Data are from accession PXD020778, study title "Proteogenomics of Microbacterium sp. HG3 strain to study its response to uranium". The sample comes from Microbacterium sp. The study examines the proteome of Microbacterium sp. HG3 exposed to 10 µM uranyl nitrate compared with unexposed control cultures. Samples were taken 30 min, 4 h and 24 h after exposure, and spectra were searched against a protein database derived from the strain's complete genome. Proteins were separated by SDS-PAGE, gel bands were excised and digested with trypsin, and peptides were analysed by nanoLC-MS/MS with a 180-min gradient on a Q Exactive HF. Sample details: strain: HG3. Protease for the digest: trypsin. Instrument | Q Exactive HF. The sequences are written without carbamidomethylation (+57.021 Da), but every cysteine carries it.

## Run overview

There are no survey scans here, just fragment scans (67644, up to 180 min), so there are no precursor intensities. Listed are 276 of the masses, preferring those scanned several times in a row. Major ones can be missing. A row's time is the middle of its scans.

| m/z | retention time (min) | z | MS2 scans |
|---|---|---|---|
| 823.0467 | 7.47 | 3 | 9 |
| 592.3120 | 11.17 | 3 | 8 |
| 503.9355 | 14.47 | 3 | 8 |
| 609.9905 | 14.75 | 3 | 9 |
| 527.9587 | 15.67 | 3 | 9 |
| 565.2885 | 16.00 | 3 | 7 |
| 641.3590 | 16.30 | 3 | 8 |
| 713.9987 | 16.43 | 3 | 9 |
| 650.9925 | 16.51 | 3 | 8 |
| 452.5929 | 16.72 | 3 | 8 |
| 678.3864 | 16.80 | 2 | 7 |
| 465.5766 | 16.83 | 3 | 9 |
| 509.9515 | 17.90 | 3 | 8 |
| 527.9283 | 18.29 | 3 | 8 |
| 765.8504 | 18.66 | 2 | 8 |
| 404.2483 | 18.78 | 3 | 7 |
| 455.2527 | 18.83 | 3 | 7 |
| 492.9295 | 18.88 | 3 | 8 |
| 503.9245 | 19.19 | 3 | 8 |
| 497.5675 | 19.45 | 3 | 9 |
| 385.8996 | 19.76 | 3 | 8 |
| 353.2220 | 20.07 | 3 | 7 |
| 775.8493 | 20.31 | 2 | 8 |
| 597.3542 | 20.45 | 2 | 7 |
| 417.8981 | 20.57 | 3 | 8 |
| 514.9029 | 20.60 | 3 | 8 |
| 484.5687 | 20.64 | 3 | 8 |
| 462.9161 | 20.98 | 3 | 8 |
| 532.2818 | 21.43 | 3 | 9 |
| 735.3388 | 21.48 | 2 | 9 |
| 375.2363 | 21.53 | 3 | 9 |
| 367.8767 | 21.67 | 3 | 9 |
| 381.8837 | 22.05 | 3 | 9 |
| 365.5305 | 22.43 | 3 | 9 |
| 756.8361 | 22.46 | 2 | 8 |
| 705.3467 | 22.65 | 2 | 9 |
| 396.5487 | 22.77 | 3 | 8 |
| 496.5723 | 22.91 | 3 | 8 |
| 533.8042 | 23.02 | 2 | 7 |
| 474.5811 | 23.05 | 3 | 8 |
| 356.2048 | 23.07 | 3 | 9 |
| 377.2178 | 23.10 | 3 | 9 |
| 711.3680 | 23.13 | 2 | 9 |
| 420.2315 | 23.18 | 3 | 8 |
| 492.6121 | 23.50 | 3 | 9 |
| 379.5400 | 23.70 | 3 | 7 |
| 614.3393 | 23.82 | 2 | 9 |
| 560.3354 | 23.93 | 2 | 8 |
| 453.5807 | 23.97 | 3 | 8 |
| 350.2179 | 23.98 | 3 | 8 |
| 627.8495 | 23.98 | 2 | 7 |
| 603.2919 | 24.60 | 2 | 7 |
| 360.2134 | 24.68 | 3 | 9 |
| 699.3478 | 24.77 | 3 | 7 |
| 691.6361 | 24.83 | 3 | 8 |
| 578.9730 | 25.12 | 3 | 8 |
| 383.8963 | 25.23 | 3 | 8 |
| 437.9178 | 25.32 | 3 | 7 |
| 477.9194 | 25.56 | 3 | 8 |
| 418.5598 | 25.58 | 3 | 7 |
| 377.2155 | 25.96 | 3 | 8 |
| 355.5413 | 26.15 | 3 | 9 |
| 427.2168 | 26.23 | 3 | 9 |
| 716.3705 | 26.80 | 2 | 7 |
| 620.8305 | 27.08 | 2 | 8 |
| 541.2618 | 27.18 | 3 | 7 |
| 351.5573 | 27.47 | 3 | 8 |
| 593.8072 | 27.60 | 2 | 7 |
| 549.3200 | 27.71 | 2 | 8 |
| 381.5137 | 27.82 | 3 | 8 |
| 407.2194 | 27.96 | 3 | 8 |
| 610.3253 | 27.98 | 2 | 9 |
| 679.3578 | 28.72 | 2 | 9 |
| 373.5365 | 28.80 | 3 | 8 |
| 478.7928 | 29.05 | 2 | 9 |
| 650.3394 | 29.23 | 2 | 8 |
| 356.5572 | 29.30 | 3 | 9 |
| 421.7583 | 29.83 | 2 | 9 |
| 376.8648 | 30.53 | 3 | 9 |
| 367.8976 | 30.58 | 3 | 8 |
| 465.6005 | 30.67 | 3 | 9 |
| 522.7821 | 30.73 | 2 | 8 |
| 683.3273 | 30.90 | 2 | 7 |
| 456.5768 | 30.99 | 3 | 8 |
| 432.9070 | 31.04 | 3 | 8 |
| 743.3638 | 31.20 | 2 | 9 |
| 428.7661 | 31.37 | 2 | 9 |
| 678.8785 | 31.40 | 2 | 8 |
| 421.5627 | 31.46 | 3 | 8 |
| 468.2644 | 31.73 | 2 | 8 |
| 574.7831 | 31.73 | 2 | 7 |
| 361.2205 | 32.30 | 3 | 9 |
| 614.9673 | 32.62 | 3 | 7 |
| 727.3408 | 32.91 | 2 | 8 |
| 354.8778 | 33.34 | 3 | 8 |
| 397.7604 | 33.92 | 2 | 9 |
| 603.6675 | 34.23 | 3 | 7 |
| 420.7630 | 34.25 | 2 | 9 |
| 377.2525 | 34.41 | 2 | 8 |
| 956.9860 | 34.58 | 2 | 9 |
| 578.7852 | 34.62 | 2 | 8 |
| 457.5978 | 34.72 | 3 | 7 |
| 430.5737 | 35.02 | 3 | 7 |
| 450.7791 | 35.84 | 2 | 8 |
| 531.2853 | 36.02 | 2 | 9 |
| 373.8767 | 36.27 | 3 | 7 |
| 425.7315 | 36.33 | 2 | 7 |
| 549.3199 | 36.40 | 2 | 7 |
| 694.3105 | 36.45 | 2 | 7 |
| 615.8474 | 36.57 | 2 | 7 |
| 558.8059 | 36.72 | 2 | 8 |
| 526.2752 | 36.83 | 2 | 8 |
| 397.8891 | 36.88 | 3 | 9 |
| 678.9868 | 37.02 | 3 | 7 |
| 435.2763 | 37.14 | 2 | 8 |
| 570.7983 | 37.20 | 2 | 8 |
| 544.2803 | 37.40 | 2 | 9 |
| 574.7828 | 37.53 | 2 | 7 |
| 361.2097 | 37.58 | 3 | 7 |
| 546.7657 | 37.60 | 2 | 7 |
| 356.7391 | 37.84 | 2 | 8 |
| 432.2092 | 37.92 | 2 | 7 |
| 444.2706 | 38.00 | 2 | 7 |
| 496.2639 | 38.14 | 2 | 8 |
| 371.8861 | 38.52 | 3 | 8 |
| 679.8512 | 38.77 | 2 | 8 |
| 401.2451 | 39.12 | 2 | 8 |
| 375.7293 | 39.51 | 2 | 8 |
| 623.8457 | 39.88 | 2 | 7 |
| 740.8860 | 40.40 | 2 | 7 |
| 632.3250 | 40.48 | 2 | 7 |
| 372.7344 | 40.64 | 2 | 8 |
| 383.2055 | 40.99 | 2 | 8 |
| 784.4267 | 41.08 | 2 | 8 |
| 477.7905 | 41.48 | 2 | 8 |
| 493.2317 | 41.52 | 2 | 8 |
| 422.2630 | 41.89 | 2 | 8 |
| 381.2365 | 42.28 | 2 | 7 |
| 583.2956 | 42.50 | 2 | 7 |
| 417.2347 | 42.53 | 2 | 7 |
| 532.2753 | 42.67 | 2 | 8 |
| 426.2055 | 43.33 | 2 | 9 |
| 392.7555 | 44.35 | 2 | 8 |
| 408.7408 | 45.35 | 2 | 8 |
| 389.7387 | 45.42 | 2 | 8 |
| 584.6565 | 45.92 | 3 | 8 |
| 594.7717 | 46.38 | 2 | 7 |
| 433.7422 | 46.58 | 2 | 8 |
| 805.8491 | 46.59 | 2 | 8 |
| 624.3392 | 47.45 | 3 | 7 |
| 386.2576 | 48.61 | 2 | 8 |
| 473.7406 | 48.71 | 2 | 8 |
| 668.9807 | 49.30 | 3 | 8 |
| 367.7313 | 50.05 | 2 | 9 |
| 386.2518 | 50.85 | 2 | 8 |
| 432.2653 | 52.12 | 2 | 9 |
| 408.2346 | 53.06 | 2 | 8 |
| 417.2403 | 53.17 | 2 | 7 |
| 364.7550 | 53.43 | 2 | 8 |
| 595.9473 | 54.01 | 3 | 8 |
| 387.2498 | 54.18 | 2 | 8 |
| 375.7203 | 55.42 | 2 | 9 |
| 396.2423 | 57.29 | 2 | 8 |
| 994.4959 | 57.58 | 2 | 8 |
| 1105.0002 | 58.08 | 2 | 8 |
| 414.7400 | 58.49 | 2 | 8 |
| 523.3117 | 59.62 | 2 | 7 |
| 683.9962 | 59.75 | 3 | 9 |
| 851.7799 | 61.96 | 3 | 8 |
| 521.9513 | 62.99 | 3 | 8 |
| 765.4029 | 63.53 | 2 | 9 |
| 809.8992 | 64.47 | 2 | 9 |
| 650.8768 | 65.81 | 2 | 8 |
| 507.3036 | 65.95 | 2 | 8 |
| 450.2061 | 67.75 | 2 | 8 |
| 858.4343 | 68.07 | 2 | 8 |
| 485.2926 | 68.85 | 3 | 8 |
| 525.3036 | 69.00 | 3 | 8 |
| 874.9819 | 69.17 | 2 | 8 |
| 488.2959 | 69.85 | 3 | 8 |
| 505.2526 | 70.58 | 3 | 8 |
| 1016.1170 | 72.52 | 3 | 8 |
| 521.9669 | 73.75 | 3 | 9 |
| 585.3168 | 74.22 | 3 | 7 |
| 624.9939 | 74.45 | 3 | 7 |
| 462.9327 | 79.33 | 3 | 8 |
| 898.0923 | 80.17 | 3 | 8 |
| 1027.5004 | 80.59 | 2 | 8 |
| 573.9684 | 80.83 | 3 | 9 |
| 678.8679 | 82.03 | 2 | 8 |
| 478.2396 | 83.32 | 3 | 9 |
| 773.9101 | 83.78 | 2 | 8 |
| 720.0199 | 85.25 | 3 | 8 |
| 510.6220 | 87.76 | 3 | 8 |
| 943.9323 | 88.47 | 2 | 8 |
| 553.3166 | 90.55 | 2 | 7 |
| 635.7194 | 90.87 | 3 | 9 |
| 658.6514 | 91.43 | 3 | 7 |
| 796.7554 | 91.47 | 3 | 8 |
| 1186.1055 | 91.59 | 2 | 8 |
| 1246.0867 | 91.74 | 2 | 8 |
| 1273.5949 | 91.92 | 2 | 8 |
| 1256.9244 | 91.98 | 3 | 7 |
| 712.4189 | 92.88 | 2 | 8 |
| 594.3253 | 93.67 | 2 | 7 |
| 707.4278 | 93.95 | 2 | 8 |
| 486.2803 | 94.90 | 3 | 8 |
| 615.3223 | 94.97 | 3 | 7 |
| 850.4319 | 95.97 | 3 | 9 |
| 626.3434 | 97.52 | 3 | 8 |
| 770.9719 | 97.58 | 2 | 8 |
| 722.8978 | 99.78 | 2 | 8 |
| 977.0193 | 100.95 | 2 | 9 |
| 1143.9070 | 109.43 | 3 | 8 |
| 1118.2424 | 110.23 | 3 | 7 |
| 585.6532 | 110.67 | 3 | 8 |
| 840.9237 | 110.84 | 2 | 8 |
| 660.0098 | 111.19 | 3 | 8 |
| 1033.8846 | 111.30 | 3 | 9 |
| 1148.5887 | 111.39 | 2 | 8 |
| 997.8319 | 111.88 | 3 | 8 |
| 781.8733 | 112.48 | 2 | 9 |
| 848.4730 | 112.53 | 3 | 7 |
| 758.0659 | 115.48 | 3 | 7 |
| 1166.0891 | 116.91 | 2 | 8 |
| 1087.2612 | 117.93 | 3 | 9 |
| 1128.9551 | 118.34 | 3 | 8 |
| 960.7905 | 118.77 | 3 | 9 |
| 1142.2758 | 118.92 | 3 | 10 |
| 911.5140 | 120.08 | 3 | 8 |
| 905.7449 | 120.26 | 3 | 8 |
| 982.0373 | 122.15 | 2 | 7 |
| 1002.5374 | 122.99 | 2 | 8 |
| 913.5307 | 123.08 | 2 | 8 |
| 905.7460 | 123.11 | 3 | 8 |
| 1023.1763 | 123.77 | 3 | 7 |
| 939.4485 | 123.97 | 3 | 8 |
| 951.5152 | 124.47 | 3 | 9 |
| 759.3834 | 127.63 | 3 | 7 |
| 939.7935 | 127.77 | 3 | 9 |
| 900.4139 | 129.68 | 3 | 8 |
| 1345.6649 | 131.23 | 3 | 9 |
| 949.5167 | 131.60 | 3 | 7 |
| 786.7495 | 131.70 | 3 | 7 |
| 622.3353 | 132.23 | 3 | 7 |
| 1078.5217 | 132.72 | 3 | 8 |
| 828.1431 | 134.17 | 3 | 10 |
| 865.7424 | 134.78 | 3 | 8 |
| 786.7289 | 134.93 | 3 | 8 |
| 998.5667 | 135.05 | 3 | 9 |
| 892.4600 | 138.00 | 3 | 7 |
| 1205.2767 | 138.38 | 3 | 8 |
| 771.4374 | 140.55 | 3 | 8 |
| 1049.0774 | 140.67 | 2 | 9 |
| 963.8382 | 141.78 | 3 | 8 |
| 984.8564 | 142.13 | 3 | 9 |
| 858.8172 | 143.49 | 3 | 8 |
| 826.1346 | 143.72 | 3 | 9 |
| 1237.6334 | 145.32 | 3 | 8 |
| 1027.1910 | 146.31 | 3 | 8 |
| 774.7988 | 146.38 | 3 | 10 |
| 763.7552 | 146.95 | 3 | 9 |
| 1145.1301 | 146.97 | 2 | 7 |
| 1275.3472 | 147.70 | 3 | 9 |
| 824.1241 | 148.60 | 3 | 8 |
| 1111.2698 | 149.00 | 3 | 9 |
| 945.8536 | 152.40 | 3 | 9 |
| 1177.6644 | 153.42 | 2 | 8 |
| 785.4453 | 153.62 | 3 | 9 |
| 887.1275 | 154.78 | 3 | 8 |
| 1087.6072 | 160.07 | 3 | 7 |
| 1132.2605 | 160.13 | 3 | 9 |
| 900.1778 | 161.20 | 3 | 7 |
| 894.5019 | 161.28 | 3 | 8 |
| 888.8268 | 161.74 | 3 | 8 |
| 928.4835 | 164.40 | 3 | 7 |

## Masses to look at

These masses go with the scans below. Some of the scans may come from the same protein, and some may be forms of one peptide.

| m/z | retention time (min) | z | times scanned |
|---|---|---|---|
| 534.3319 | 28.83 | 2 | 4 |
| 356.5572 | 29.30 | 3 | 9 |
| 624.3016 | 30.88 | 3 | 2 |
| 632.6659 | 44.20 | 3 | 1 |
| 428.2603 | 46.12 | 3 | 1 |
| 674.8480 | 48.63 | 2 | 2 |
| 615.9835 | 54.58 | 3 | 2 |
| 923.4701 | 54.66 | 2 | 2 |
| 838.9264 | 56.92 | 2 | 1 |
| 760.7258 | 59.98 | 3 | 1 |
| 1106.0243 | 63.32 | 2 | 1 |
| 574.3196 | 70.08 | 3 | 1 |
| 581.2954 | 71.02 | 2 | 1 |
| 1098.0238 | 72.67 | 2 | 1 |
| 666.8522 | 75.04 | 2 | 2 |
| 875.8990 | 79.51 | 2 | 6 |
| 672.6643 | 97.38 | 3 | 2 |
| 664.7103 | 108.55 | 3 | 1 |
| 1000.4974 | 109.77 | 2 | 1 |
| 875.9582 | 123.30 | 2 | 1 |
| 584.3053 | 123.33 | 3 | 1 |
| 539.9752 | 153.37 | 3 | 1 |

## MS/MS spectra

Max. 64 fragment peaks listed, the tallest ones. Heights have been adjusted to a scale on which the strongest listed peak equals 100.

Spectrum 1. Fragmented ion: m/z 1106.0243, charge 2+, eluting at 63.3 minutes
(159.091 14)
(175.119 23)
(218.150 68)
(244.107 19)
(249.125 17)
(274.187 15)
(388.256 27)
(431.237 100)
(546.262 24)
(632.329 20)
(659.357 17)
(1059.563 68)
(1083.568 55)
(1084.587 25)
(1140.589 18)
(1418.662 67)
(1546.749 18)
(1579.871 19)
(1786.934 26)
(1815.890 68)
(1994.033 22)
Candidate: TFM(ox)PTAKDEDWTLIDAGQR (0.99)
From: Probable malate:quinone oxidoreductase (mqo, A0A4Y4B1B1, Microbacterium maritypicum)
Fragment annotation:
(159.091 14) [Imm-W]
(175.119 23) [y1]
(218.150 68) [none]
(244.107 19) [none]
(249.125 17) [b2]
(274.187 15) [none]
(388.256 27) [none]
(431.237 100) [y4]
(546.262 24) [y5]
(632.329 20) [none]
(659.357 17) [y6]
(1059.563 68) [y9]
(1083.568 55) [none]
(1084.587 25) [none]
(1140.589 18) [none]
(1418.662 67) [y12]
(1546.749 18) [y13]
(1579.871 19) [none]
(1786.934 26) [none]
(1815.890 68) [y16]
(1994.033 22) [none]

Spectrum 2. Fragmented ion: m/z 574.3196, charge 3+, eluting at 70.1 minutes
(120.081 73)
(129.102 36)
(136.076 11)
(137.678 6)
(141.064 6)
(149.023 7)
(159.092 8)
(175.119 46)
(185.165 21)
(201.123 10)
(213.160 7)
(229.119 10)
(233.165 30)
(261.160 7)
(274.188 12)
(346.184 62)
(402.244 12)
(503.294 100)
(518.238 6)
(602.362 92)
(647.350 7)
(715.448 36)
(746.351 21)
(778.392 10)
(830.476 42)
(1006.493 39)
Candidate: FLKNGSMLDIVTQVR (0.99)
From: Probable malate:quinone oxidoreductase (mqo, A0A4Y4B1B1, Microbacterium maritypicum)
Fragment annotation:
(120.081 73) [Imm-F]
(129.102 36) [none]
(136.076 11) [none]
(137.678 6) [none]
(141.064 6) [none]
(149.023 7) [none]
(159.092 8) [none]
(175.119 46) [y1]
(185.165 21) [internal-IV-CO]
(201.123 10) [internal-VT]
(213.160 7) [internal-IV]
(229.119 10) [internal-LD]
(233.165 30) [a2]
(261.160 7) [b2]
(274.188 12) [y2]
(346.184 62) [none]
(402.244 12) [y3]
(503.294 100) [b4]
(518.238 6) [none]
(602.362 92) [y5]
(647.350 7) [b6]
(715.448 36) [y6]
(746.351 21) [none]
(778.392 10) [b7]
(830.476 42) [y7]
(1006.493 39) [b9]

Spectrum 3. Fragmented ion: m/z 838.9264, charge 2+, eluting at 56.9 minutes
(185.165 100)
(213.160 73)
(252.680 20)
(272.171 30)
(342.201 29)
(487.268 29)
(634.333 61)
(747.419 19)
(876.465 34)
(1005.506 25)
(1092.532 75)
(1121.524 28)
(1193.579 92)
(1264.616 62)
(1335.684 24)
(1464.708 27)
Candidate: LVEAATSEEIFTNPR (0.99)
From: ABC transporter ATP-binding protein (PWF71_04035, A0AAJ5VCQ4, Microbacterium maritypicum)
Fragment annotation:
(185.165 100) [a2]
(213.160 73) [b2]
(252.680 20) [none]
(272.171 30) [y2]
(342.201 29) [b3]
(487.268 29) [y4]
(634.333 61) [y5]
(747.419 19) [y6]
(876.465 34) [y7]
(1005.506 25) [y8]
(1092.532 75) [y9]
(1121.524 28) [none]
(1193.579 92) [y10]
(1264.616 62) [y11]
(1335.684 24) [none]
(1464.708 27) [y13]

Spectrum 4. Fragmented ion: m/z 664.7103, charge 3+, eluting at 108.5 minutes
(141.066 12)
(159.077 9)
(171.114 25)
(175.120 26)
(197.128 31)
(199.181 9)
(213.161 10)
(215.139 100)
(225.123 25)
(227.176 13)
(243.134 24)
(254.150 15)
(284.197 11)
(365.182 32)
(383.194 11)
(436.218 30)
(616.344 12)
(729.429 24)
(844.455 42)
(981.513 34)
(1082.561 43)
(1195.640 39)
Candidate: ELGTAVLLITHDLGLAAER (0.90)
From: ABC transporter ATP-binding protein (PWF71_04035, A0AAJ5VCQ4, Microbacterium maritypicum)
Fragment annotation:
(141.066 12) [internal-GT-H2O]
(159.077 9) [internal-GT]
(171.114 25) [internal-LG]
(175.120 26) [y1]
(197.128 31) [none]
(199.181 9) [internal-LL-CO]
(213.161 10) [internal-VL]
(215.139 100) [a2]
(225.123 25) [b2-H2O]
(227.176 13) [internal-LL]
(243.134 24) [b2]
(254.150 15) [none]
(284.197 11) [internal-AVL]
(365.182 32) [none]
(383.194 11) [b4-H2O]
(436.218 30) [none]
(616.344 12) [y6]
(729.429 24) [y7]
(844.455 42) [y8]
(981.513 34) [y9]
(1082.561 43) [y10]
(1195.640 39) [y11]

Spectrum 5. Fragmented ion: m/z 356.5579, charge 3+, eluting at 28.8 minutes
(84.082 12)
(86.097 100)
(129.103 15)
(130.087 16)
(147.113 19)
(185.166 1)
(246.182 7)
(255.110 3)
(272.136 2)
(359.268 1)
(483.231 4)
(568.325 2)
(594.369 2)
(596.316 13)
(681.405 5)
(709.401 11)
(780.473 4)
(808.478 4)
Candidate: IDRPNLLVK (0.99)
Fragment annotation:
(84.082 12) [Imm-K-NH3]
(86.097 100) [Imm-L/I]
(129.103 15) [y1-H2O]
(130.087 16) [y1-NH3]
(147.113 19) [y1]
(185.166 1) [none]
(246.182 7) [y2]
(255.110 3) [none]
(272.136 2) [internal-DR]
(359.268 1) [y3]
(483.231 4) [internal-DRPN]
(568.325 2) [a5]
(594.369 2) [none]
(596.316 13) [b5]
(681.405 5) [a6]
(709.401 11) [b6]
(780.473 4) [none]
(808.478 4) [none]

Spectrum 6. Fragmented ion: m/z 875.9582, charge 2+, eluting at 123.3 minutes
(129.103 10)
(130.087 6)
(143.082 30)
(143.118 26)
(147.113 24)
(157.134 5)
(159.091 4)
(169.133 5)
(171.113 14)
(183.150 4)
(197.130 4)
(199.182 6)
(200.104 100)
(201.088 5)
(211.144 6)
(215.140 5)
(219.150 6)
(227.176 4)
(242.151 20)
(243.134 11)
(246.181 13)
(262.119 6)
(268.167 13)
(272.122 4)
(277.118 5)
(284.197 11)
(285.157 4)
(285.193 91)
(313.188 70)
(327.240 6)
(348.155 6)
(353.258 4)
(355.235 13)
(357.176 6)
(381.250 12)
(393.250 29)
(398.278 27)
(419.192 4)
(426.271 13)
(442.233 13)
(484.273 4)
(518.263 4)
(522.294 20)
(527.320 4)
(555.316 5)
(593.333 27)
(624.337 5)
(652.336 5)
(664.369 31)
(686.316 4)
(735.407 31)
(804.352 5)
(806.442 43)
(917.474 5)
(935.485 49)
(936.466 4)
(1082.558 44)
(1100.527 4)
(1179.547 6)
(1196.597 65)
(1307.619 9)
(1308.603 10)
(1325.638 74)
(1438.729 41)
Candidate: AAGLLENFEAAAAEFVK (0.99)
Fragment annotation:
(129.103 10) [y1-H2O]
(130.087 6) [y1-NH3]
(143.082 30) [b2]
(143.118 26) [internal-GL-CO]
(147.113 24) [y1]
(157.134 5) [none]
(159.091 4) [none]
(169.133 5) [none]
(171.113 14) [internal-GL]
(183.150 4) [none]
(197.130 4) [none]
(199.182 6) [internal-LL-CO]
(200.104 100) [b3]
(201.088 5) [internal-EA]
(211.144 6) [none]
(215.140 5) [internal-LE-CO]
(219.150 6) [none]
(227.176 4) [internal-LL]
(242.151 20) [internal-AGL]
(243.134 11) [internal-LE]
(246.181 13) [y2]
(262.119 6) [internal-NF]
(268.167 13) [none]
(272.122 4) [internal-EAA]
(277.118 5) [internal-FE]
(284.197 11) [internal-GLL]
(285.157 4) [internal-AAAA]
(285.193 91) [a4]
(313.188 70) [b4]
(327.240 6) [none]
(348.155 6) [internal-FEA]
(353.258 4) [none]
(355.235 13) [internal-AGLL]
(357.176 6) [internal-LEN]
(381.250 12) [none]
(393.250 29) [y3]
(398.278 27) [a5]
(419.192 4) [internal-FEAA]
(426.271 13) [b5]
(442.233 13) [none]
(484.273 4) [none]
(518.263 4) [none]
(522.294 20) [y4]
(527.320 4) [a6]
(555.316 5) [b6]
(593.333 27) [y5]
(624.337 5) [none]
(652.336 5) [b7-NH3]
(664.369 31) [y6]
(686.316 4) [none]
(735.407 31) [y7]
(804.352 5) [none]
(806.442 43) [y8]
(917.474 5) [y9-H2O]
(935.485 49) [y9]
(936.466 4) [none]
(1082.558 44) [y10]
(1100.527 4) [none]
(1179.547 6) [none]
(1196.597 65) [y11]
(1307.619 9) [y12-H2O]
(1308.603 10) [y12-NH3]
(1325.638 74) [y12]
(1438.729 41) [y13]

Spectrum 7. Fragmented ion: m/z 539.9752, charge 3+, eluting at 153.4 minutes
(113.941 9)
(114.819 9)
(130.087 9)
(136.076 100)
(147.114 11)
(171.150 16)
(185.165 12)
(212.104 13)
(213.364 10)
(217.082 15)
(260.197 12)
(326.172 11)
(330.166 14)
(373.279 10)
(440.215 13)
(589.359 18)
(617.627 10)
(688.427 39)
Candidate: NPDLITYLVSELLK (0.99)
From: Probable malate:quinone oxidoreductase (mqo, A0A4Y4B1B1, Microbacterium maritypicum)
Fragment annotation:
(113.941 9) [none]
(114.819 9) [none]
(130.087 9) [y1-NH3]
(136.076 100) [Imm-Y]
(147.114 11) [y1]
(171.150 16) [none]
(185.165 12) [none]
(212.104 13) [b2]
(213.364 10) [none]
(217.082 15) [internal-SE]
(260.197 12) [y2]
(326.172 11) [internal-PDL]
(330.166 14) [internal-SEL]
(373.279 10) [y3]
(440.215 13) [b4]
(589.359 18) [y5]
(617.627 10) [none]
(688.427 39) [y6]

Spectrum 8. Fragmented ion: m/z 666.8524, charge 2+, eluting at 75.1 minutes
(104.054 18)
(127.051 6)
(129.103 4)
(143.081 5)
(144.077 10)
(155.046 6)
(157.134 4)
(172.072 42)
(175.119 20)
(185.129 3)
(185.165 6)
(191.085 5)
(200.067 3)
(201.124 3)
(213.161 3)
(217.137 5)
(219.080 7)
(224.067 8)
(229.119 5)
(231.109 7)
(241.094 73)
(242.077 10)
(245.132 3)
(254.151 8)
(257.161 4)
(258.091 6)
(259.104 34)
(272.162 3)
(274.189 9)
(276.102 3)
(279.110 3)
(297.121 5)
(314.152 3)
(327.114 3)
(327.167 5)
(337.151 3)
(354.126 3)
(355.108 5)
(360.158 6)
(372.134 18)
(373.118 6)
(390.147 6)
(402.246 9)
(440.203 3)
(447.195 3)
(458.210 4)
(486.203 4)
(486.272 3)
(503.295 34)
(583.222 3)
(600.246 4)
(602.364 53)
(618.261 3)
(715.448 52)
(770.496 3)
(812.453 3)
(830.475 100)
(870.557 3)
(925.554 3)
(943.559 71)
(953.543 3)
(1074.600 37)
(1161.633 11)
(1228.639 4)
Against scan 2, the neutral mass is about 388.25 Da lighter. The peaks in common include that scan's y1, y2, y3, y5, y6 and y7. Shifted by that mass: scan 2's b6 to 259.104 (b3 here), b7 to 390.147 (b4 here), b9 to 618.261 (b6 here).
Candidate: NGSMLDIVTQVR (0.99)
From: Probable malate:quinone oxidoreductase (mqo, A0A4Y4B1B1, Microbacterium maritypicum)
Fragment annotation:
(104.054 18) [Imm-M]
(127.051 6) [none]
(129.103 4) [none]
(143.081 5) [none]
(144.077 10) [a2]
(155.046 6) [b2-NH3]
(157.134 4) [none]
(172.072 42) [b2]
(175.119 20) [y1]
(185.129 3) [none]
(185.165 6) [internal-IV-CO]
(191.085 5) [internal-SM-CO]
(200.067 3) [none]
(201.124 3) [internal-VT]
(213.161 3) [internal-IV]
(217.137 5) [internal-ML-CO]
(219.080 7) [internal-SM]
(224.067 8) [none]
(229.119 5) [internal-LD]
(231.109 7) [a3]
(241.094 73) [b3-H2O]
(242.077 10) [b3-NH3]
(245.132 3) [internal-ML]
(254.151 8) [none]
(257.161 4) [y2-NH3]
(258.091 6) [internal-GSM-H2O]
(259.104 34) [b3]
(272.162 3) [none]
(274.189 9) [y2]
(276.102 3) [internal-GSM]
(279.110 3) [none]
(297.121 5) [none]
(314.152 3) [none]
(327.114 3) [none]
(327.167 5) [none]
(337.151 3) [none]
(354.126 3) [none]
(355.108 5) [none]
(360.158 6) [internal-MLD]
(372.134 18) [b4-H2O]
(373.118 6) [b4-NH3]
(390.147 6) [b4]
(402.246 9) [y3]
(440.203 3) [none]
(447.195 3) [internal-SMLD]
(458.210 4) [none]
(486.203 4) [b5-NH3]
(486.272 3) [y4-NH3]
(503.295 34) [y4]
(583.222 3) [none]
(600.246 4) [b6-H2O]
(602.364 53) [y5]
(618.261 3) [b6]
(715.448 52) [y6]
(770.496 3) [none]
(812.453 3) [none]
(830.475 100) [y7]
(870.557 3) [none]
(925.554 3) [y8-H2O]
(943.559 71) [y8]
(953.543 3) [none]
(1074.600 37) [y9]
(1161.633 11) [y10]
(1228.639 4) [none]

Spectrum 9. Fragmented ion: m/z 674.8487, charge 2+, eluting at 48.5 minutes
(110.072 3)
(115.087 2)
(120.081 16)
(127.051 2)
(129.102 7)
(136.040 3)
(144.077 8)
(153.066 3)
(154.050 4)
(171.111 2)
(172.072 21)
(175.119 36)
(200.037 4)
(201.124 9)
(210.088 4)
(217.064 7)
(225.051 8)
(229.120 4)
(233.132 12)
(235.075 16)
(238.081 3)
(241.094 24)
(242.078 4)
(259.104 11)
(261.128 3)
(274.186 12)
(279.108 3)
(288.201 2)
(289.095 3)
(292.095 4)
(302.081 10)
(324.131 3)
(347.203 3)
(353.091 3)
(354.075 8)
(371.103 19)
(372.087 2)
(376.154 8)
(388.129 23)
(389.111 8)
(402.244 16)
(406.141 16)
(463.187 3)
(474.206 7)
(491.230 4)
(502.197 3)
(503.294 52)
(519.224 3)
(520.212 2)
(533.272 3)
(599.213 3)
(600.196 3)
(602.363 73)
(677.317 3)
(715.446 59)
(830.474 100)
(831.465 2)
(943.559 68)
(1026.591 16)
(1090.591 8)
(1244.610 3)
Relative to scan 8, this peptide measures about 15.99 Da heavier. The peaks in common include scan 8's y1, y2, y3, y4, y5, y6, y7 and y8. Moved by the same mass: scan 8's b4 to 406.141, y9 to 1090.591.
Candidate: NGSM(ox)LDIVTQVR (0.99)
From: Probable malate:quinone oxidoreductase (mqo, A0A4Y4B1B1, Microbacterium maritypicum)
Fragment annotation:
(110.072 3) [none]
(115.087 2) [none]
(120.081 16) [none]
(127.051 2) [none]
(129.102 7) [none]
(136.040 3) [none]
(144.077 8) [a2]
(153.066 3) [none]
(154.050 4) [none]
(171.111 2) [none]
(172.072 21) [b2]
(175.119 36) [y1]
(200.037 4) [none]
(201.124 9) [internal-VT]
(210.088 4) [none]
(217.064 7) [internal-SM(ox)-H2O]
(225.051 8) [none]
(229.120 4) [internal-LD]
(233.132 12) [internal-M(ox)L-CO]
(235.075 16) [internal-SM(ox)]
(238.081 3) [none]
(241.094 24) [b3-H2O]
(242.078 4) [b3-NH3]
(259.104 11) [b3]
(261.128 3) [internal-M(ox)L]
(274.186 12) [y2]
(279.108 3) [none]
(288.201 2) [none]
(289.095 3) [none]
(292.095 4) [internal-GSM(ox)]
(302.081 10) [none]
(324.131 3) [none]
(347.203 3) [none]
(353.091 3) [none]
(354.075 8) [none]
(371.103 19) [none]
(372.087 2) [none]
(376.154 8) [internal-M(ox)LD]
(388.129 23) [b4-H2O]
(389.111 8) [b4-NH3]
(402.244 16) [y3]
(406.141 16) [b4]
(463.187 3) [internal-SM(ox)LD]
(474.206 7) [none]
(491.230 4) [a5]
(502.197 3) [b5-NH3]
(503.294 52) [y4]
(519.224 3) [b5]
(520.212 2) [none]
(533.272 3) [none]
(599.213 3) [none]
(600.196 3) [none]
(602.363 73) [y5]
(677.317 3) [none]
(715.446 59) [y6]
(830.474 100) [y7]
(831.465 2) [none]
(943.559 68) [y8]
(1026.591 16) [y9-CH4SO]
(1090.591 8) [y9]
(1244.610 3) [none]

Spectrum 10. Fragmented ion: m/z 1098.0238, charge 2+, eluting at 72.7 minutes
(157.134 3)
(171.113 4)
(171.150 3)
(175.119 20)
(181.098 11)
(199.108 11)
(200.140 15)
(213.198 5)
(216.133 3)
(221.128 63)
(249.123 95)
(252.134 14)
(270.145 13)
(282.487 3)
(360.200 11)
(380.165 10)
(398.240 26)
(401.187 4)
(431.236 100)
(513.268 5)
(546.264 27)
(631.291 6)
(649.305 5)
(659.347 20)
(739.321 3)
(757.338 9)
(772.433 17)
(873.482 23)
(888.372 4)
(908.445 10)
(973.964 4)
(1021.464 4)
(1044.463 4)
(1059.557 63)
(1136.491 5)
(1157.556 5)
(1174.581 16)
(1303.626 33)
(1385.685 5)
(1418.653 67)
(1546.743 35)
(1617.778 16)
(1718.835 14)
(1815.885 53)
Relative to scan 1, the neutral mass is about 16.00 Da lighter. The peaks in common include that scan's y1, y4, y5, y6, y9, y12, y13 and y16.
Candidate: TFMPTAKDEDWTLIDAGQR (0.99)
From: Probable malate:quinone oxidoreductase (mqo, A0A4Y4B1B1, Microbacterium maritypicum)
Fragment annotation:
(157.134 3) [none]
(171.113 4) [internal-PT-CO]
(171.150 3) [none]
(175.119 20) [y1]
(181.098 11) [internal-PT-H2O]
(199.108 11) [internal-PT]
(200.140 15) [internal-AK]
(213.198 5) [none]
(216.133 3) [none]
(221.128 63) [a2]
(249.123 95) [b2]
(252.134 14) [internal-PTA-H2O]
(270.145 13) [internal-PTA]
(282.487 3) [none]
(360.200 11) [y3]
(380.165 10) [b3]
(398.240 26) [internal-PTAK]
(401.187 4) [internal-MPTA]
(431.236 100) [y4]
(513.268 5) [internal-PTAKD]
(546.264 27) [y5]
(631.291 6) [b6-H2O]
(649.305 5) [b6]
(659.347 20) [y6]
(739.321 3) [none]
(757.338 9) [none]
(772.433 17) [y7]
(873.482 23) [y8]
(888.372 4) [none]
(908.445 10) [y16++]
(973.964 4) [y17++]
(1021.464 4) [b9]
(1044.463 4) [none]
(1059.557 63) [y9]
(1136.491 5) [b10]
(1157.556 5) [y10-NH3]
(1174.581 16) [y10]
(1303.626 33) [y11]
(1385.685 5) [none]
(1418.653 67) [y12]
(1546.743 35) [y13]
(1617.778 16) [y14]
(1718.835 14) [y15]
(1815.885 53) [y16]

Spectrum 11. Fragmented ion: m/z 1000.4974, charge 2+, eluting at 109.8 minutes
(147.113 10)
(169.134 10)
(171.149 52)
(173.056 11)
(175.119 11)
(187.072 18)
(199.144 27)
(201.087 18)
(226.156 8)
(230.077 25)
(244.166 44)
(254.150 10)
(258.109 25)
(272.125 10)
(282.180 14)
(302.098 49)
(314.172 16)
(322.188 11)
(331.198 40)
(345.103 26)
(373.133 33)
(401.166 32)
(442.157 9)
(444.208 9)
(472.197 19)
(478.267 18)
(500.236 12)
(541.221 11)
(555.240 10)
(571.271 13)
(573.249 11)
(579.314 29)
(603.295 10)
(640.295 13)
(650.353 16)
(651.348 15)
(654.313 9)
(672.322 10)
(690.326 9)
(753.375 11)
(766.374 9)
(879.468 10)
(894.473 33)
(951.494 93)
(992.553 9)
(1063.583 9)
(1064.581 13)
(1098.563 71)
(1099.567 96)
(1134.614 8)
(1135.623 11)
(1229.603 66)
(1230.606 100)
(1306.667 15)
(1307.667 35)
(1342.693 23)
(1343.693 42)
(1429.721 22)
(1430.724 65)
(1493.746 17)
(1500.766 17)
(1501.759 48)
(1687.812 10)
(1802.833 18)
Candidate: VVDGEASLMFGPFATFSPK (0.99)
From: Probable malate:quinone oxidoreductase (mqo, A0A4Y4B1B1, Microbacterium maritypicum)
Fragment annotation:
(147.113 10) [y1]
(169.134 10) [none]
(171.149 52) [a2]
(173.056 11) [none]
(175.119 11) [none]
(187.072 18) [none]
(199.144 27) [b2]
(201.087 18) [none]
(226.156 8) [y2-H2O]
(230.077 25) [none]
(244.166 44) [y2]
(254.150 10) [none]
(258.109 25) [internal-GEA]
(272.125 10) [internal-VDG]
(282.180 14) [none]
(302.098 49) [internal-DGE]
(314.172 16) [b3]
(322.188 11) [none]
(331.198 40) [y3]
(345.103 26) [none]
(373.133 33) [internal-DGEA]
(401.166 32) [internal-VDGE]
(442.157 9) [none]
(444.208 9) [none]
(472.197 19) [none]
(478.267 18) [y4]
(500.236 12) [b5]
(541.221 11) [none]
(555.240 10) [none]
(571.271 13) [b6]
(573.249 11) [none]
(579.314 29) [y5]
(603.295 10) [none]
(640.295 13) [b7-H2O]
(650.353 16) [y6]
(651.348 15) [none]
(654.313 9) [none]
(672.322 10) [none]
(690.326 9) [none]
(753.375 11) [b8-H2O]
(766.374 9) [none]
(879.468 10) [none]
(894.473 33) [y8]
(951.494 93) [y9]
(992.553 9) [none]
(1063.583 9) [none]
(1064.581 13) [none]
(1098.563 71) [y10]
(1099.567 96) [y10 isotope]
(1134.614 8) [none]
(1135.623 11) [none]
(1229.603 66) [y11]
(1230.606 100) [y11 isotope]
(1306.667 15) [none]
(1307.667 35) [none]
(1342.693 23) [y12]
(1343.693 42) [none]
(1429.721 22) [y13]
(1430.724 65) [none]
(1493.746 17) [none]
(1500.766 17) [y14]
(1501.759 48) [none]
(1687.812 10) [none]
(1802.833 18) [none]

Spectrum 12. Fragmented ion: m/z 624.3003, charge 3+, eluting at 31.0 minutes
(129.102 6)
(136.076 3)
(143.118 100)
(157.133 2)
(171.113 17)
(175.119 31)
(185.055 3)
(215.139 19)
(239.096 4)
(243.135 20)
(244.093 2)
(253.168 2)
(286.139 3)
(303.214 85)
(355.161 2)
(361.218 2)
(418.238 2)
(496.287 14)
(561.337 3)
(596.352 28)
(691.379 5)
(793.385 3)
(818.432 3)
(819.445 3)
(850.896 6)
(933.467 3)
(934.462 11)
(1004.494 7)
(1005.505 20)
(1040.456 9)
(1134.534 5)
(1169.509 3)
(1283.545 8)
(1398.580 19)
Candidate: GIDNEAYYRLEEDKR (0.90)
Fragment annotation:
(129.102 6) [none]
(136.076 3) [Imm-Y]
(143.118 100) [a2]
(157.133 2) [none]
(171.113 17) [b2]
(175.119 31) [y1]
(185.055 3) [none]
(215.139 19) [internal-LE-CO]
(239.096 4) [none]
(243.135 20) [internal-LE]
(244.093 2) [internal-NE]
(253.168 2) [none]
(286.139 3) [b3]
(303.214 85) [y2]
(355.161 2) [none]
(361.218 2) [none]
(418.238 2) [y3]
(496.287 14) [none]
(561.337 3) [none]
(596.352 28) [none]
(691.379 5) [none]
(793.385 3) [y12++]
(818.432 3) [none]
(819.445 3) [none]
(850.896 6) [y13++]
(933.467 3) [none]
(934.462 11) [none]
(1004.494 7) [none]
(1005.505 20) [none]
(1040.456 9) [none]
(1134.534 5) [none]
(1169.509 3) [none]
(1283.545 8) [none]
(1398.580 19) [none]

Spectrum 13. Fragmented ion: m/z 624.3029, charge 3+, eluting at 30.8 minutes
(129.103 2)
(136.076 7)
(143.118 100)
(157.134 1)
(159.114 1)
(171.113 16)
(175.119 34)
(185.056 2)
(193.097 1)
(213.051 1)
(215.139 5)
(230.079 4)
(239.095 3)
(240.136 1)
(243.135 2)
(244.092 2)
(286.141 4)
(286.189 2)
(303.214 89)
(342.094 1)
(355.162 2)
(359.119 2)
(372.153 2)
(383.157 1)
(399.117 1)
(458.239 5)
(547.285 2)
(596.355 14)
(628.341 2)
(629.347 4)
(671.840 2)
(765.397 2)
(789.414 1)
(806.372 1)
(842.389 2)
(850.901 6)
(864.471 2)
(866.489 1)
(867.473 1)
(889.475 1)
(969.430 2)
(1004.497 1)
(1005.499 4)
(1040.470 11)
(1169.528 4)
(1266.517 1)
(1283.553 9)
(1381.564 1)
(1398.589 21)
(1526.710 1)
The same precursor as scan 12 and at about the same time. The peaks in common include scan 12's b2, b3, y1, y2 and y13++.
Candidate: GIDNEAYYRLEEDKR (0.99)
Fragment annotation:
(129.103 2) [none]
(136.076 7) [Imm-Y]
(143.118 100) [a2]
(157.134 1) [none]
(159.114 1) [none]
(171.113 16) [b2]
(175.119 34) [y1]
(185.056 2) [none]
(193.097 1) [none]
(213.051 1) [none]
(215.139 5) [internal-LE-CO]
(230.079 4) [internal-DN]
(239.095 3) [none]
(240.136 1) [none]
(243.135 2) [internal-LE]
(244.092 2) [internal-NE]
(286.141 4) [b3]
(286.189 2) [y2-NH3]
(303.214 89) [y2]
(342.094 1) [none]
(355.162 2) [none]
(359.119 2) [internal-DNE]
(372.153 2) [none]
(383.157 1) [b4-NH3]
(399.117 1) [none]
(458.239 5) [none]
(547.285 2) [y4]
(596.355 14) [none]
(628.341 2) [none]
(629.347 4) [none]
(671.840 2) [y10++]
(765.397 2) [none]
(789.414 1) [y6]
(806.372 1) [none]
(842.389 2) [y13-NH3++]
(850.901 6) [y13++]
(864.471 2) [none]
(866.489 1) [none]
(867.473 1) [none]
(889.475 1) [none]
(969.430 2) [none]
(1004.497 1) [none]
(1005.499 4) [none]
(1040.470 11) [none]
(1169.528 4) [none]
(1266.517 1) [none]
(1283.553 9) [none]
(1381.564 1) [none]
(1398.589 21) [none]
(1526.710 1) [none]

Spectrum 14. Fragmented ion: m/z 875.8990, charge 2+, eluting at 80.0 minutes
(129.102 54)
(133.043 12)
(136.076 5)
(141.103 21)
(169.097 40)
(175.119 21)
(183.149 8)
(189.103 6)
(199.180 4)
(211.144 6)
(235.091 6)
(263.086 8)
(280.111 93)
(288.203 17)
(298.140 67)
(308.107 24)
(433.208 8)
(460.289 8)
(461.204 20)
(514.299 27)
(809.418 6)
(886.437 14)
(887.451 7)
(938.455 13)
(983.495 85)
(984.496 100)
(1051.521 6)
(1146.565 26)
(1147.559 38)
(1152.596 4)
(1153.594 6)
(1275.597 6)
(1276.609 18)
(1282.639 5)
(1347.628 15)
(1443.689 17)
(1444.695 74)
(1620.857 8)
Candidate: CFPAEYPGWEPELR (0.99)
From: Probable malate:quinone oxidoreductase (mqo, A0A4Y4B1B1, Microbacterium maritypicum)
Fragment annotation:
(129.102 54) [none]
(133.043 12) [a1]
(136.076 5) [Imm-Y]
(141.103 21) [none]
(169.097 40) [none]
(175.119 21) [y1]
(183.149 8) [none]
(189.103 6) [none]
(199.180 4) [none]
(211.144 6) [none]
(235.091 6) [none]
(263.086 8) [none]
(280.111 93) [a2]
(288.203 17) [y2]
(298.140 67) [internal-PAE]
(308.107 24) [b2]
(433.208 8) [none]
(460.289 8) [none]
(461.204 20) [internal-PAEY]
(514.299 27) [y4]
(809.418 6) [none]
(886.437 14) [y7]
(887.451 7) [none]
(938.455 13) [none]
(983.495 85) [y8]
(984.496 100) [y8 isotope]
(1051.521 6) [none]
(1146.565 26) [y9]
(1147.559 38) [none]
(1152.596 4) [none]
(1153.594 6) [none]
(1275.597 6) [y10]
(1276.609 18) [none]
(1282.639 5) [none]
(1347.628 15) [none]
(1443.689 17) [y12]
(1444.695 74) [none]
(1620.857 8) [none]
Probably co-isolated: KFTGVEGSTVPLKETIESFDAITR, charge 3, m/z 875.80; its peaks: 460.289 y4, 809.418 y7, 938.455 y8, 1152.596 y10

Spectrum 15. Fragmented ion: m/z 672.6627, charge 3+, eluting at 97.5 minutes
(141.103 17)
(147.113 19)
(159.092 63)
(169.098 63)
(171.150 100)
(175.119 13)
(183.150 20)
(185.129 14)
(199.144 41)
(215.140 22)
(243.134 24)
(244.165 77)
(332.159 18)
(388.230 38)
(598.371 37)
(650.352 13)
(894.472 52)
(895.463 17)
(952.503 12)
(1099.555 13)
Compared with scan 11, the neutral mass is about 15.99 Da heavier. Shared peaks include that scan's b2, y1, y2, y6 and y8.
Candidate: VVDGEASLM(ox)FGPFATFSPK (0.90)
From: Probable malate:quinone oxidoreductase (mqo, A0A4Y4B1B1, Microbacterium maritypicum)
Fragment annotation:
(141.103 17) [none]
(147.113 19) [y1]
(159.092 63) [none]
(169.098 63) [none]
(171.150 100) [a2]
(175.119 13) [none]
(183.150 20) [none]
(185.129 14) [none]
(199.144 41) [b2]
(215.140 22) [none]
(243.134 24) [none]
(244.165 77) [y2]
(332.159 18) [internal-FSP]
(388.230 38) [none]
(598.371 37) [none]
(650.352 13) [y6]
(894.472 52) [y8]
(895.463 17) [none]
(952.503 12) [none]
(1099.555 13) [none]

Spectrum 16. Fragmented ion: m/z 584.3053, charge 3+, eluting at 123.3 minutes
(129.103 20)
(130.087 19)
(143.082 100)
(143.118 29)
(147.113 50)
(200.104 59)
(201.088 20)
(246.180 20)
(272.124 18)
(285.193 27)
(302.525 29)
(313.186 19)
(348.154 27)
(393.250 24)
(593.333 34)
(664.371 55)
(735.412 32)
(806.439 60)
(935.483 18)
The same neutral mass as scan 6, at another charge and at about the same time. Recurring here: scan 6's y1, y2, y3, y5, y6, y7, y8 and y9.
Candidate: AAGLLENFEAAAAEFVK (0.99)
Fragment annotation:
(129.103 20) [y1-H2O]
(130.087 19) [y1-NH3]
(143.082 100) [b2]
(143.118 29) [none]
(147.113 50) [y1]
(200.104 59) [b3]
(201.088 20) [internal-EA]
(246.180 20) [y2]
(272.124 18) [internal-EAA]
(285.193 27) [a4]
(302.525 29) [none]
(313.186 19) [b4]
(348.154 27) [internal-FEA]
(393.250 24) [y3]
(593.333 34) [y5]
(664.371 55) [y6]
(735.412 32) [y7]
(806.439 60) [y8]
(935.483 18) [y9]

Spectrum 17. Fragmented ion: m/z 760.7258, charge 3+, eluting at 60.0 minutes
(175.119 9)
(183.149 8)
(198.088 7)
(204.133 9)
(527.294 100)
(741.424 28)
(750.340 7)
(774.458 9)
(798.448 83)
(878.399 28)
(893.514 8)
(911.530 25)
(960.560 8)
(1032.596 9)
Candidate: ITHPDADQIGGTYLGTIPASPR (0.90)
Fragment annotation:
(175.119 9) [y1]
(183.149 8) [none]
(198.088 7) [none]
(204.133 9) [none]
(527.294 100) [y5]
(741.424 28) [y7]
(750.340 7) [b7]
(774.458 9) [none]
(798.448 83) [y8]
(878.399 28) [b8]
(893.514 8) [y9-H2O]
(911.530 25) [y9]
(960.560 8) [none]
(1032.596 9) [none]

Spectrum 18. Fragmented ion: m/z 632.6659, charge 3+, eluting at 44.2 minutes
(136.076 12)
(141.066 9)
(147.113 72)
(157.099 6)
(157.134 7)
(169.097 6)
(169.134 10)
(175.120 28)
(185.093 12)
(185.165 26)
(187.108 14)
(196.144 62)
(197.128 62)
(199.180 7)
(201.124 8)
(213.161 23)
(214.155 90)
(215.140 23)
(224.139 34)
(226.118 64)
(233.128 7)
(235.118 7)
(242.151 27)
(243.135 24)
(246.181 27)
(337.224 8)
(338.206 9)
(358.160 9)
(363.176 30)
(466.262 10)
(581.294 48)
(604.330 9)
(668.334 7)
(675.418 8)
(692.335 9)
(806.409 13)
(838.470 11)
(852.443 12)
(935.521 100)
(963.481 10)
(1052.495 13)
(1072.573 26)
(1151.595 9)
Candidate: QILEDPQHPYTQSLVK (0.90)
From: ABC transporter ATP-binding protein (PWF71_04035, A0AAJ5VCQ4, Microbacterium maritypicum)
Fragment annotation:
(136.076 12) [Imm-Y]
(141.066 9) [none]
(147.113 72) [y1]
(157.099 6) [none]
(157.134 7) [none]
(169.097 6) [none]
(169.134 10) [none]
(175.120 28) [none]
(185.093 12) [none]
(185.165 26) [internal-LV-CO]
(187.108 14) [none]
(196.144 62) [none]
(197.128 62) [none]
(199.180 7) [none]
(201.124 8) [internal-SL]
(213.161 23) [internal-LV]
(214.155 90) [a2]
(215.140 23) [y4-NH3++]
(224.139 34) [b2-H2O]
(226.118 64) [internal-PQ]
(233.128 7) [none]
(235.118 7) [internal-HP]
(242.151 27) [b2]
(243.135 24) [internal-LE]
(246.181 27) [y2]
(337.224 8) [b3-H2O]
(338.206 9) [y6++]
(358.160 9) [internal-LED]
(363.176 30) [internal-PQH]
(466.262 10) [b4-H2O]
(581.294 48) [b5-H2O]
(604.330 9) [none]
(668.334 7) [none]
(675.418 8) [none]
(692.335 9) [none]
(806.409 13) [b7-H2O]
(838.470 11) [y7]
(852.443 12) [none]
(935.521 100) [y8]
(963.481 10) [none]
(1052.495 13) [none]
(1072.573 26) [y9]
(1151.595 9) [none]

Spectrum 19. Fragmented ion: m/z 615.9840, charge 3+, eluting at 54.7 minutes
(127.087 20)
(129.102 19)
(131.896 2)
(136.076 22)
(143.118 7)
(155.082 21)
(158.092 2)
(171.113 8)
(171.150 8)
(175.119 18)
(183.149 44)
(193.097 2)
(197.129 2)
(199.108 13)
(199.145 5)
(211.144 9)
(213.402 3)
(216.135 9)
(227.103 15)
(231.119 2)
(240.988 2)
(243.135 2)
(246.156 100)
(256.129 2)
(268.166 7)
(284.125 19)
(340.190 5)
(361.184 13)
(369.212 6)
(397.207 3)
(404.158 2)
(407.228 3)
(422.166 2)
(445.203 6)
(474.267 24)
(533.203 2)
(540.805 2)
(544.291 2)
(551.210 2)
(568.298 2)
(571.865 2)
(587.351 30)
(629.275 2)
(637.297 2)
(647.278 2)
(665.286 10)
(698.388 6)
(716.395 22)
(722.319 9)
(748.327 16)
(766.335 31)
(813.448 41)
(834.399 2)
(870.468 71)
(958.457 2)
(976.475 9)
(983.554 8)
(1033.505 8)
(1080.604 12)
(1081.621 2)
Candidate: SKGGDGYTPIGPELIDAR (0.99)
Fragment annotation:
(127.087 20) [internal-GP-CO]
(129.102 19) [none]
(131.896 2) [none]
(136.076 22) [Imm-Y]
(143.118 7) [internal-IG-CO]
(155.082 21) [internal-GP]
(158.092 2) [y1-NH3]
(171.113 8) [internal-IG]
(171.150 8) [none]
(175.119 18) [y1]
(183.149 44) [internal-PI-CO]
(193.097 2) [none]
(197.129 2) [none]
(199.108 13) [b2-NH3]
(199.145 5) [none]
(211.144 9) [internal-PI]
(213.402 3) [none]
(216.135 9) [b2]
(227.103 15) [internal-PE]
(231.119 2) [none]
(240.988 2) [none]
(243.135 2) [internal-EL]
(246.156 100) [y2]
(256.129 2) [b3-NH3]
(268.166 7) [internal-PIG]
(284.125 19) [internal-GPE]
(340.190 5) [internal-PEL]
(361.184 13) [y3]
(369.212 6) [internal-TPIG]
(397.207 3) [internal-IGPE]
(404.158 2) [none]
(407.228 3) [y7++]
(422.166 2) [none]
(445.203 6) [b5]
(474.267 24) [y4]
(533.203 2) [none]
(540.805 2) [y10++]
(544.291 2) [none]
(551.210 2) [none]
(568.298 2) [internal-PELID]
(571.865 2) [none]
(587.351 30) [y5]
(629.275 2) [none]
(637.297 2) [a7]
(647.278 2) [b7-H2O]
(665.286 10) [b7]
(698.388 6) [y6-H2O]
(716.395 22) [y6]
(722.319 9) [none]
(748.327 16) [b8-H2O]
(766.335 31) [b8]
(813.448 41) [y7]
(834.399 2) [none]
(870.468 71) [y8]
(958.457 2) [b10-H2O]
(976.475 9) [b10]
(983.554 8) [y9]
(1033.505 8) [b11]
(1080.604 12) [y10]
(1081.621 2) [none]

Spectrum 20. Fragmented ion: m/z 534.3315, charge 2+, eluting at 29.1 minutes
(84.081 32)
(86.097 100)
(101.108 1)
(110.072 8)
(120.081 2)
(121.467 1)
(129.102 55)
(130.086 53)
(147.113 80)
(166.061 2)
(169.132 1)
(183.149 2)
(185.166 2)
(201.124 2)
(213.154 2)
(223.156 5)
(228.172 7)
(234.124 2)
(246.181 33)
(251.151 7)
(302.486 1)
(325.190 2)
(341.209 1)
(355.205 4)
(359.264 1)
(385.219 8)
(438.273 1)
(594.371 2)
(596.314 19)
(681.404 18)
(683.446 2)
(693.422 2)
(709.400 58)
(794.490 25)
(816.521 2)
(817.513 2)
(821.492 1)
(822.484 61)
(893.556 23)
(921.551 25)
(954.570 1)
Same neutral mass as scan 5, at another charge and at about the same time. Shared peaks include that scan's b5, b6, y1, y2 and y3.
Candidate: IDRPNLLVK (0.99)
Fragment annotation:
(84.081 32) [Imm-K-NH3]
(86.097 100) [Imm-L/I]
(101.108 1) [Imm-K]
(110.072 8) [none]
(120.081 2) [none]
(121.467 1) [none]
(129.102 55) [y1-H2O]
(130.086 53) [y1-NH3]
(147.113 80) [y1]
(166.061 2) [none]
(169.132 1) [none]
(183.149 2) [none]
(185.166 2) [none]
(201.124 2) [a2]
(213.154 2) [none]
(223.156 5) [none]
(228.172 7) [y2-H2O]
(234.124 2) [none]
(246.181 33) [y2]
(251.151 7) [none]
(302.486 1) [none]
(325.190 2) [internal-PNL]
(341.209 1) [none]
(355.205 4) [b6++]
(359.264 1) [y3]
(385.219 8) [b3]
(438.273 1) [internal-PNLL]
(594.371 2) [none]
(596.314 19) [b5]
(681.404 18) [a6]
(683.446 2) [y6]
(693.422 2) [none]
(709.400 58) [b6]
(794.490 25) [a7]
(816.521 2) [none]
(817.513 2) [none]
(821.492 1) [none]
(822.484 61) [b7]
(893.556 23) [a8]
(921.551 25) [b8]
(954.570 1) [y8]

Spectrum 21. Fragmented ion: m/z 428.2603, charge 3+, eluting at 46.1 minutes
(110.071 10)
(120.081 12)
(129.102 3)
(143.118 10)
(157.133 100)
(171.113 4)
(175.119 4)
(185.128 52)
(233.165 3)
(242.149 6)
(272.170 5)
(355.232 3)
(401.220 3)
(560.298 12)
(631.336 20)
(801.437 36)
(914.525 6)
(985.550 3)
Candidate: ALIAIGLACKPR (0.99)
From: ABC transporter ATP-binding protein (PWF71_04035, A0AAJ5VCQ4, Microbacterium maritypicum)
Fragment annotation:
(110.071 10) [none]
(120.081 12) [none]
(129.102 3) [none]
(143.118 10) [internal-IG-CO]
(157.133 100) [a2]
(171.113 4) [internal-IG]
(175.119 4) [y1]
(185.128 52) [b2]
(233.165 3) [none]
(242.149 6) [internal-AIG]
(272.170 5) [y2]
(355.232 3) [internal-IAIG]
(401.220 3) [y7++]
(560.298 12) [y4]
(631.336 20) [y5]
(801.437 36) [y7]
(914.525 6) [y8]
(985.550 3) [y9]

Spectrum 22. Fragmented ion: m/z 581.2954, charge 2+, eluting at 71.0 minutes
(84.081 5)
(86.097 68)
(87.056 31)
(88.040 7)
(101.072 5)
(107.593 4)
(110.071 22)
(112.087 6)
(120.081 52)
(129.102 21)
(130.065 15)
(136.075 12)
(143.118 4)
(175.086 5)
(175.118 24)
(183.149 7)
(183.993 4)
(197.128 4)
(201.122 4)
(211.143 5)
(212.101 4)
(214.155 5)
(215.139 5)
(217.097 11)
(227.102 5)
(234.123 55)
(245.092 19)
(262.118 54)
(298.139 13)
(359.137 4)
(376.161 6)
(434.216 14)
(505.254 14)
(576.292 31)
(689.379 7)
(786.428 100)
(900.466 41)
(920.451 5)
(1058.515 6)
Candidate: NFNPLAAMAGR (0.99)
From: Lipoprotein (RSA3_11780, A0A147F627, Microbacterium testaceum)
Fragment annotation:
(84.081 5) [none]
(86.097 68) [Imm-L/I]
(87.056 31) [a1]
(88.040 7) [none]
(101.072 5) [none]
(107.593 4) [none]
(110.071 22) [none]
(112.087 6) [Imm-R-NH3]
(120.081 52) [Imm-F]
(129.102 21) [none]
(130.065 15) [none]
(136.075 12) [none]
(143.118 4) [none]
(175.086 5) [none]
(175.118 24) [y1]
(183.149 7) [internal-PL-CO]
(183.993 4) [none]
(197.128 4) [none]
(201.122 4) [none]
(211.143 5) [internal-PL]
(212.101 4) [internal-NP]
(214.155 5) [none]
(215.139 5) [none]
(217.097 11) [none]
(227.102 5) [none]
(234.123 55) [a2]
(245.092 19) [b2-NH3]
(262.118 54) [b2]
(298.139 13) [none]
(359.137 4) [b3-NH3]
(376.161 6) [b3]
(434.216 14) [y4]
(505.254 14) [y5]
(576.292 31) [y6]
(689.379 7) [y7]
(786.428 100) [y8]
(900.466 41) [y9]
(920.451 5) [none]
(1058.515 6) [none]

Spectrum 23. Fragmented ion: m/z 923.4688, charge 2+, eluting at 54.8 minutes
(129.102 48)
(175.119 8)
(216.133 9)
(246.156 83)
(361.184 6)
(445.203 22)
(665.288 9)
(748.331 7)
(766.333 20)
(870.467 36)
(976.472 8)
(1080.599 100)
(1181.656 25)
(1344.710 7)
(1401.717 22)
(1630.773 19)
Same neutral mass as scan 19, at another charge and at about the same time. Recurring here: that scan's b7, b8, b10, y1, y2, y3, y8 and y10.
Candidate: SKGGDGYTPIGPELIDAR (0.99)
Fragment annotation:
(129.102 48) [none]
(175.119 8) [y1]
(216.133 9) [b2]
(246.156 83) [y2]
(361.184 6) [y3]
(445.203 22) [b5]
(665.288 9) [b7]
(748.331 7) [b8-H2O]
(766.333 20) [b8]
(870.467 36) [y8]
(976.472 8) [b10]
(1080.599 100) [y10]
(1181.656 25) [y11]
(1344.710 7) [y12]
(1401.717 22) [y13]
(1630.773 19) [none]

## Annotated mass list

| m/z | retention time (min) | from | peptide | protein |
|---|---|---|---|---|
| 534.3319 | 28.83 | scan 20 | IDRPNLLVK | - |
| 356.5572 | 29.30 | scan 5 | IDRPNLLVK | - |
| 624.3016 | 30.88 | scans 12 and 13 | GIDNEAYYRLEEDKR | - |
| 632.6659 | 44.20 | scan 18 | QILEDPQHPYTQSLVK | ABC transporter ATP-binding protein (A0AAJ5VCQ4) |
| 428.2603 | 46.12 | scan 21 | ALIAIGLACKPR | ABC transporter ATP-binding protein (A0AAJ5VCQ4) |
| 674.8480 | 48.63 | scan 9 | NGSM(ox)LDIVTQVR | mqo |
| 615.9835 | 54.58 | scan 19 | SKGGDGYTPIGPELIDAR | - |
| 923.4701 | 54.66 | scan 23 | SKGGDGYTPIGPELIDAR | - |
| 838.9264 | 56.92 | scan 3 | LVEAATSEEIFTNPR | ABC transporter ATP-binding protein (A0AAJ5VCQ4) |
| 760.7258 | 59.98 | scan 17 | ITHPDADQIGGTYLGTIPASPR | - |
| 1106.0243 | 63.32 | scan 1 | TFM(ox)PTAKDEDWTLIDAGQR | mqo |
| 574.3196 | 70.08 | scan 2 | FLKNGSMLDIVTQVR | mqo |
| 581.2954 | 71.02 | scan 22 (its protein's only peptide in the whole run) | NFNPLAAMAGR | Lipoprotein (A0A147F627) (rests on one peptide) |
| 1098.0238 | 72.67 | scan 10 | TFMPTAKDEDWTLIDAGQR | mqo |
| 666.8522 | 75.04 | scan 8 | NGSMLDIVTQVR | mqo |
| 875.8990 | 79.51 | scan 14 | CFPAEYPGWEPELR | mqo |
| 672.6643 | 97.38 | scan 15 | VVDGEASLM(ox)FGPFATFSPK | mqo |
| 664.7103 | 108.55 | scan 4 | ELGTAVLLITHDLGLAAER | ABC transporter ATP-binding protein (A0AAJ5VCQ4) |
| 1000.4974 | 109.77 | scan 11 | VVDGEASLMFGPFATFSPK | mqo |
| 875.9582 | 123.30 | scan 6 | AAGLLENFEAAAAEFVK | - |
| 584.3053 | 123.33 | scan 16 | AAGLLENFEAAAAEFVK | - |
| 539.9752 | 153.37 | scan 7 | NPDLITYLVSELLK | mqo |

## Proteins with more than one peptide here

- Scans 1, 2, 7, 8, 9, 10, 11, 14 and 15: 6 peptides of Probable malate:quinone oxidoreductase (mqo, A0A4Y4B1B1, Microbacterium maritypicum). These scans cover residues 304-337, 351-364, 375-393 and 445-458 of its 490 residues.
- Scans 3, 4, 18 and 21: 4 peptides of ABC transporter ATP-binding protein (PWF71_04035, A0AAJ5VCQ4, Microbacterium maritypicum). These scans cover residues 181-192, 221-239, 259-274 and 534-548 of its 568 residues.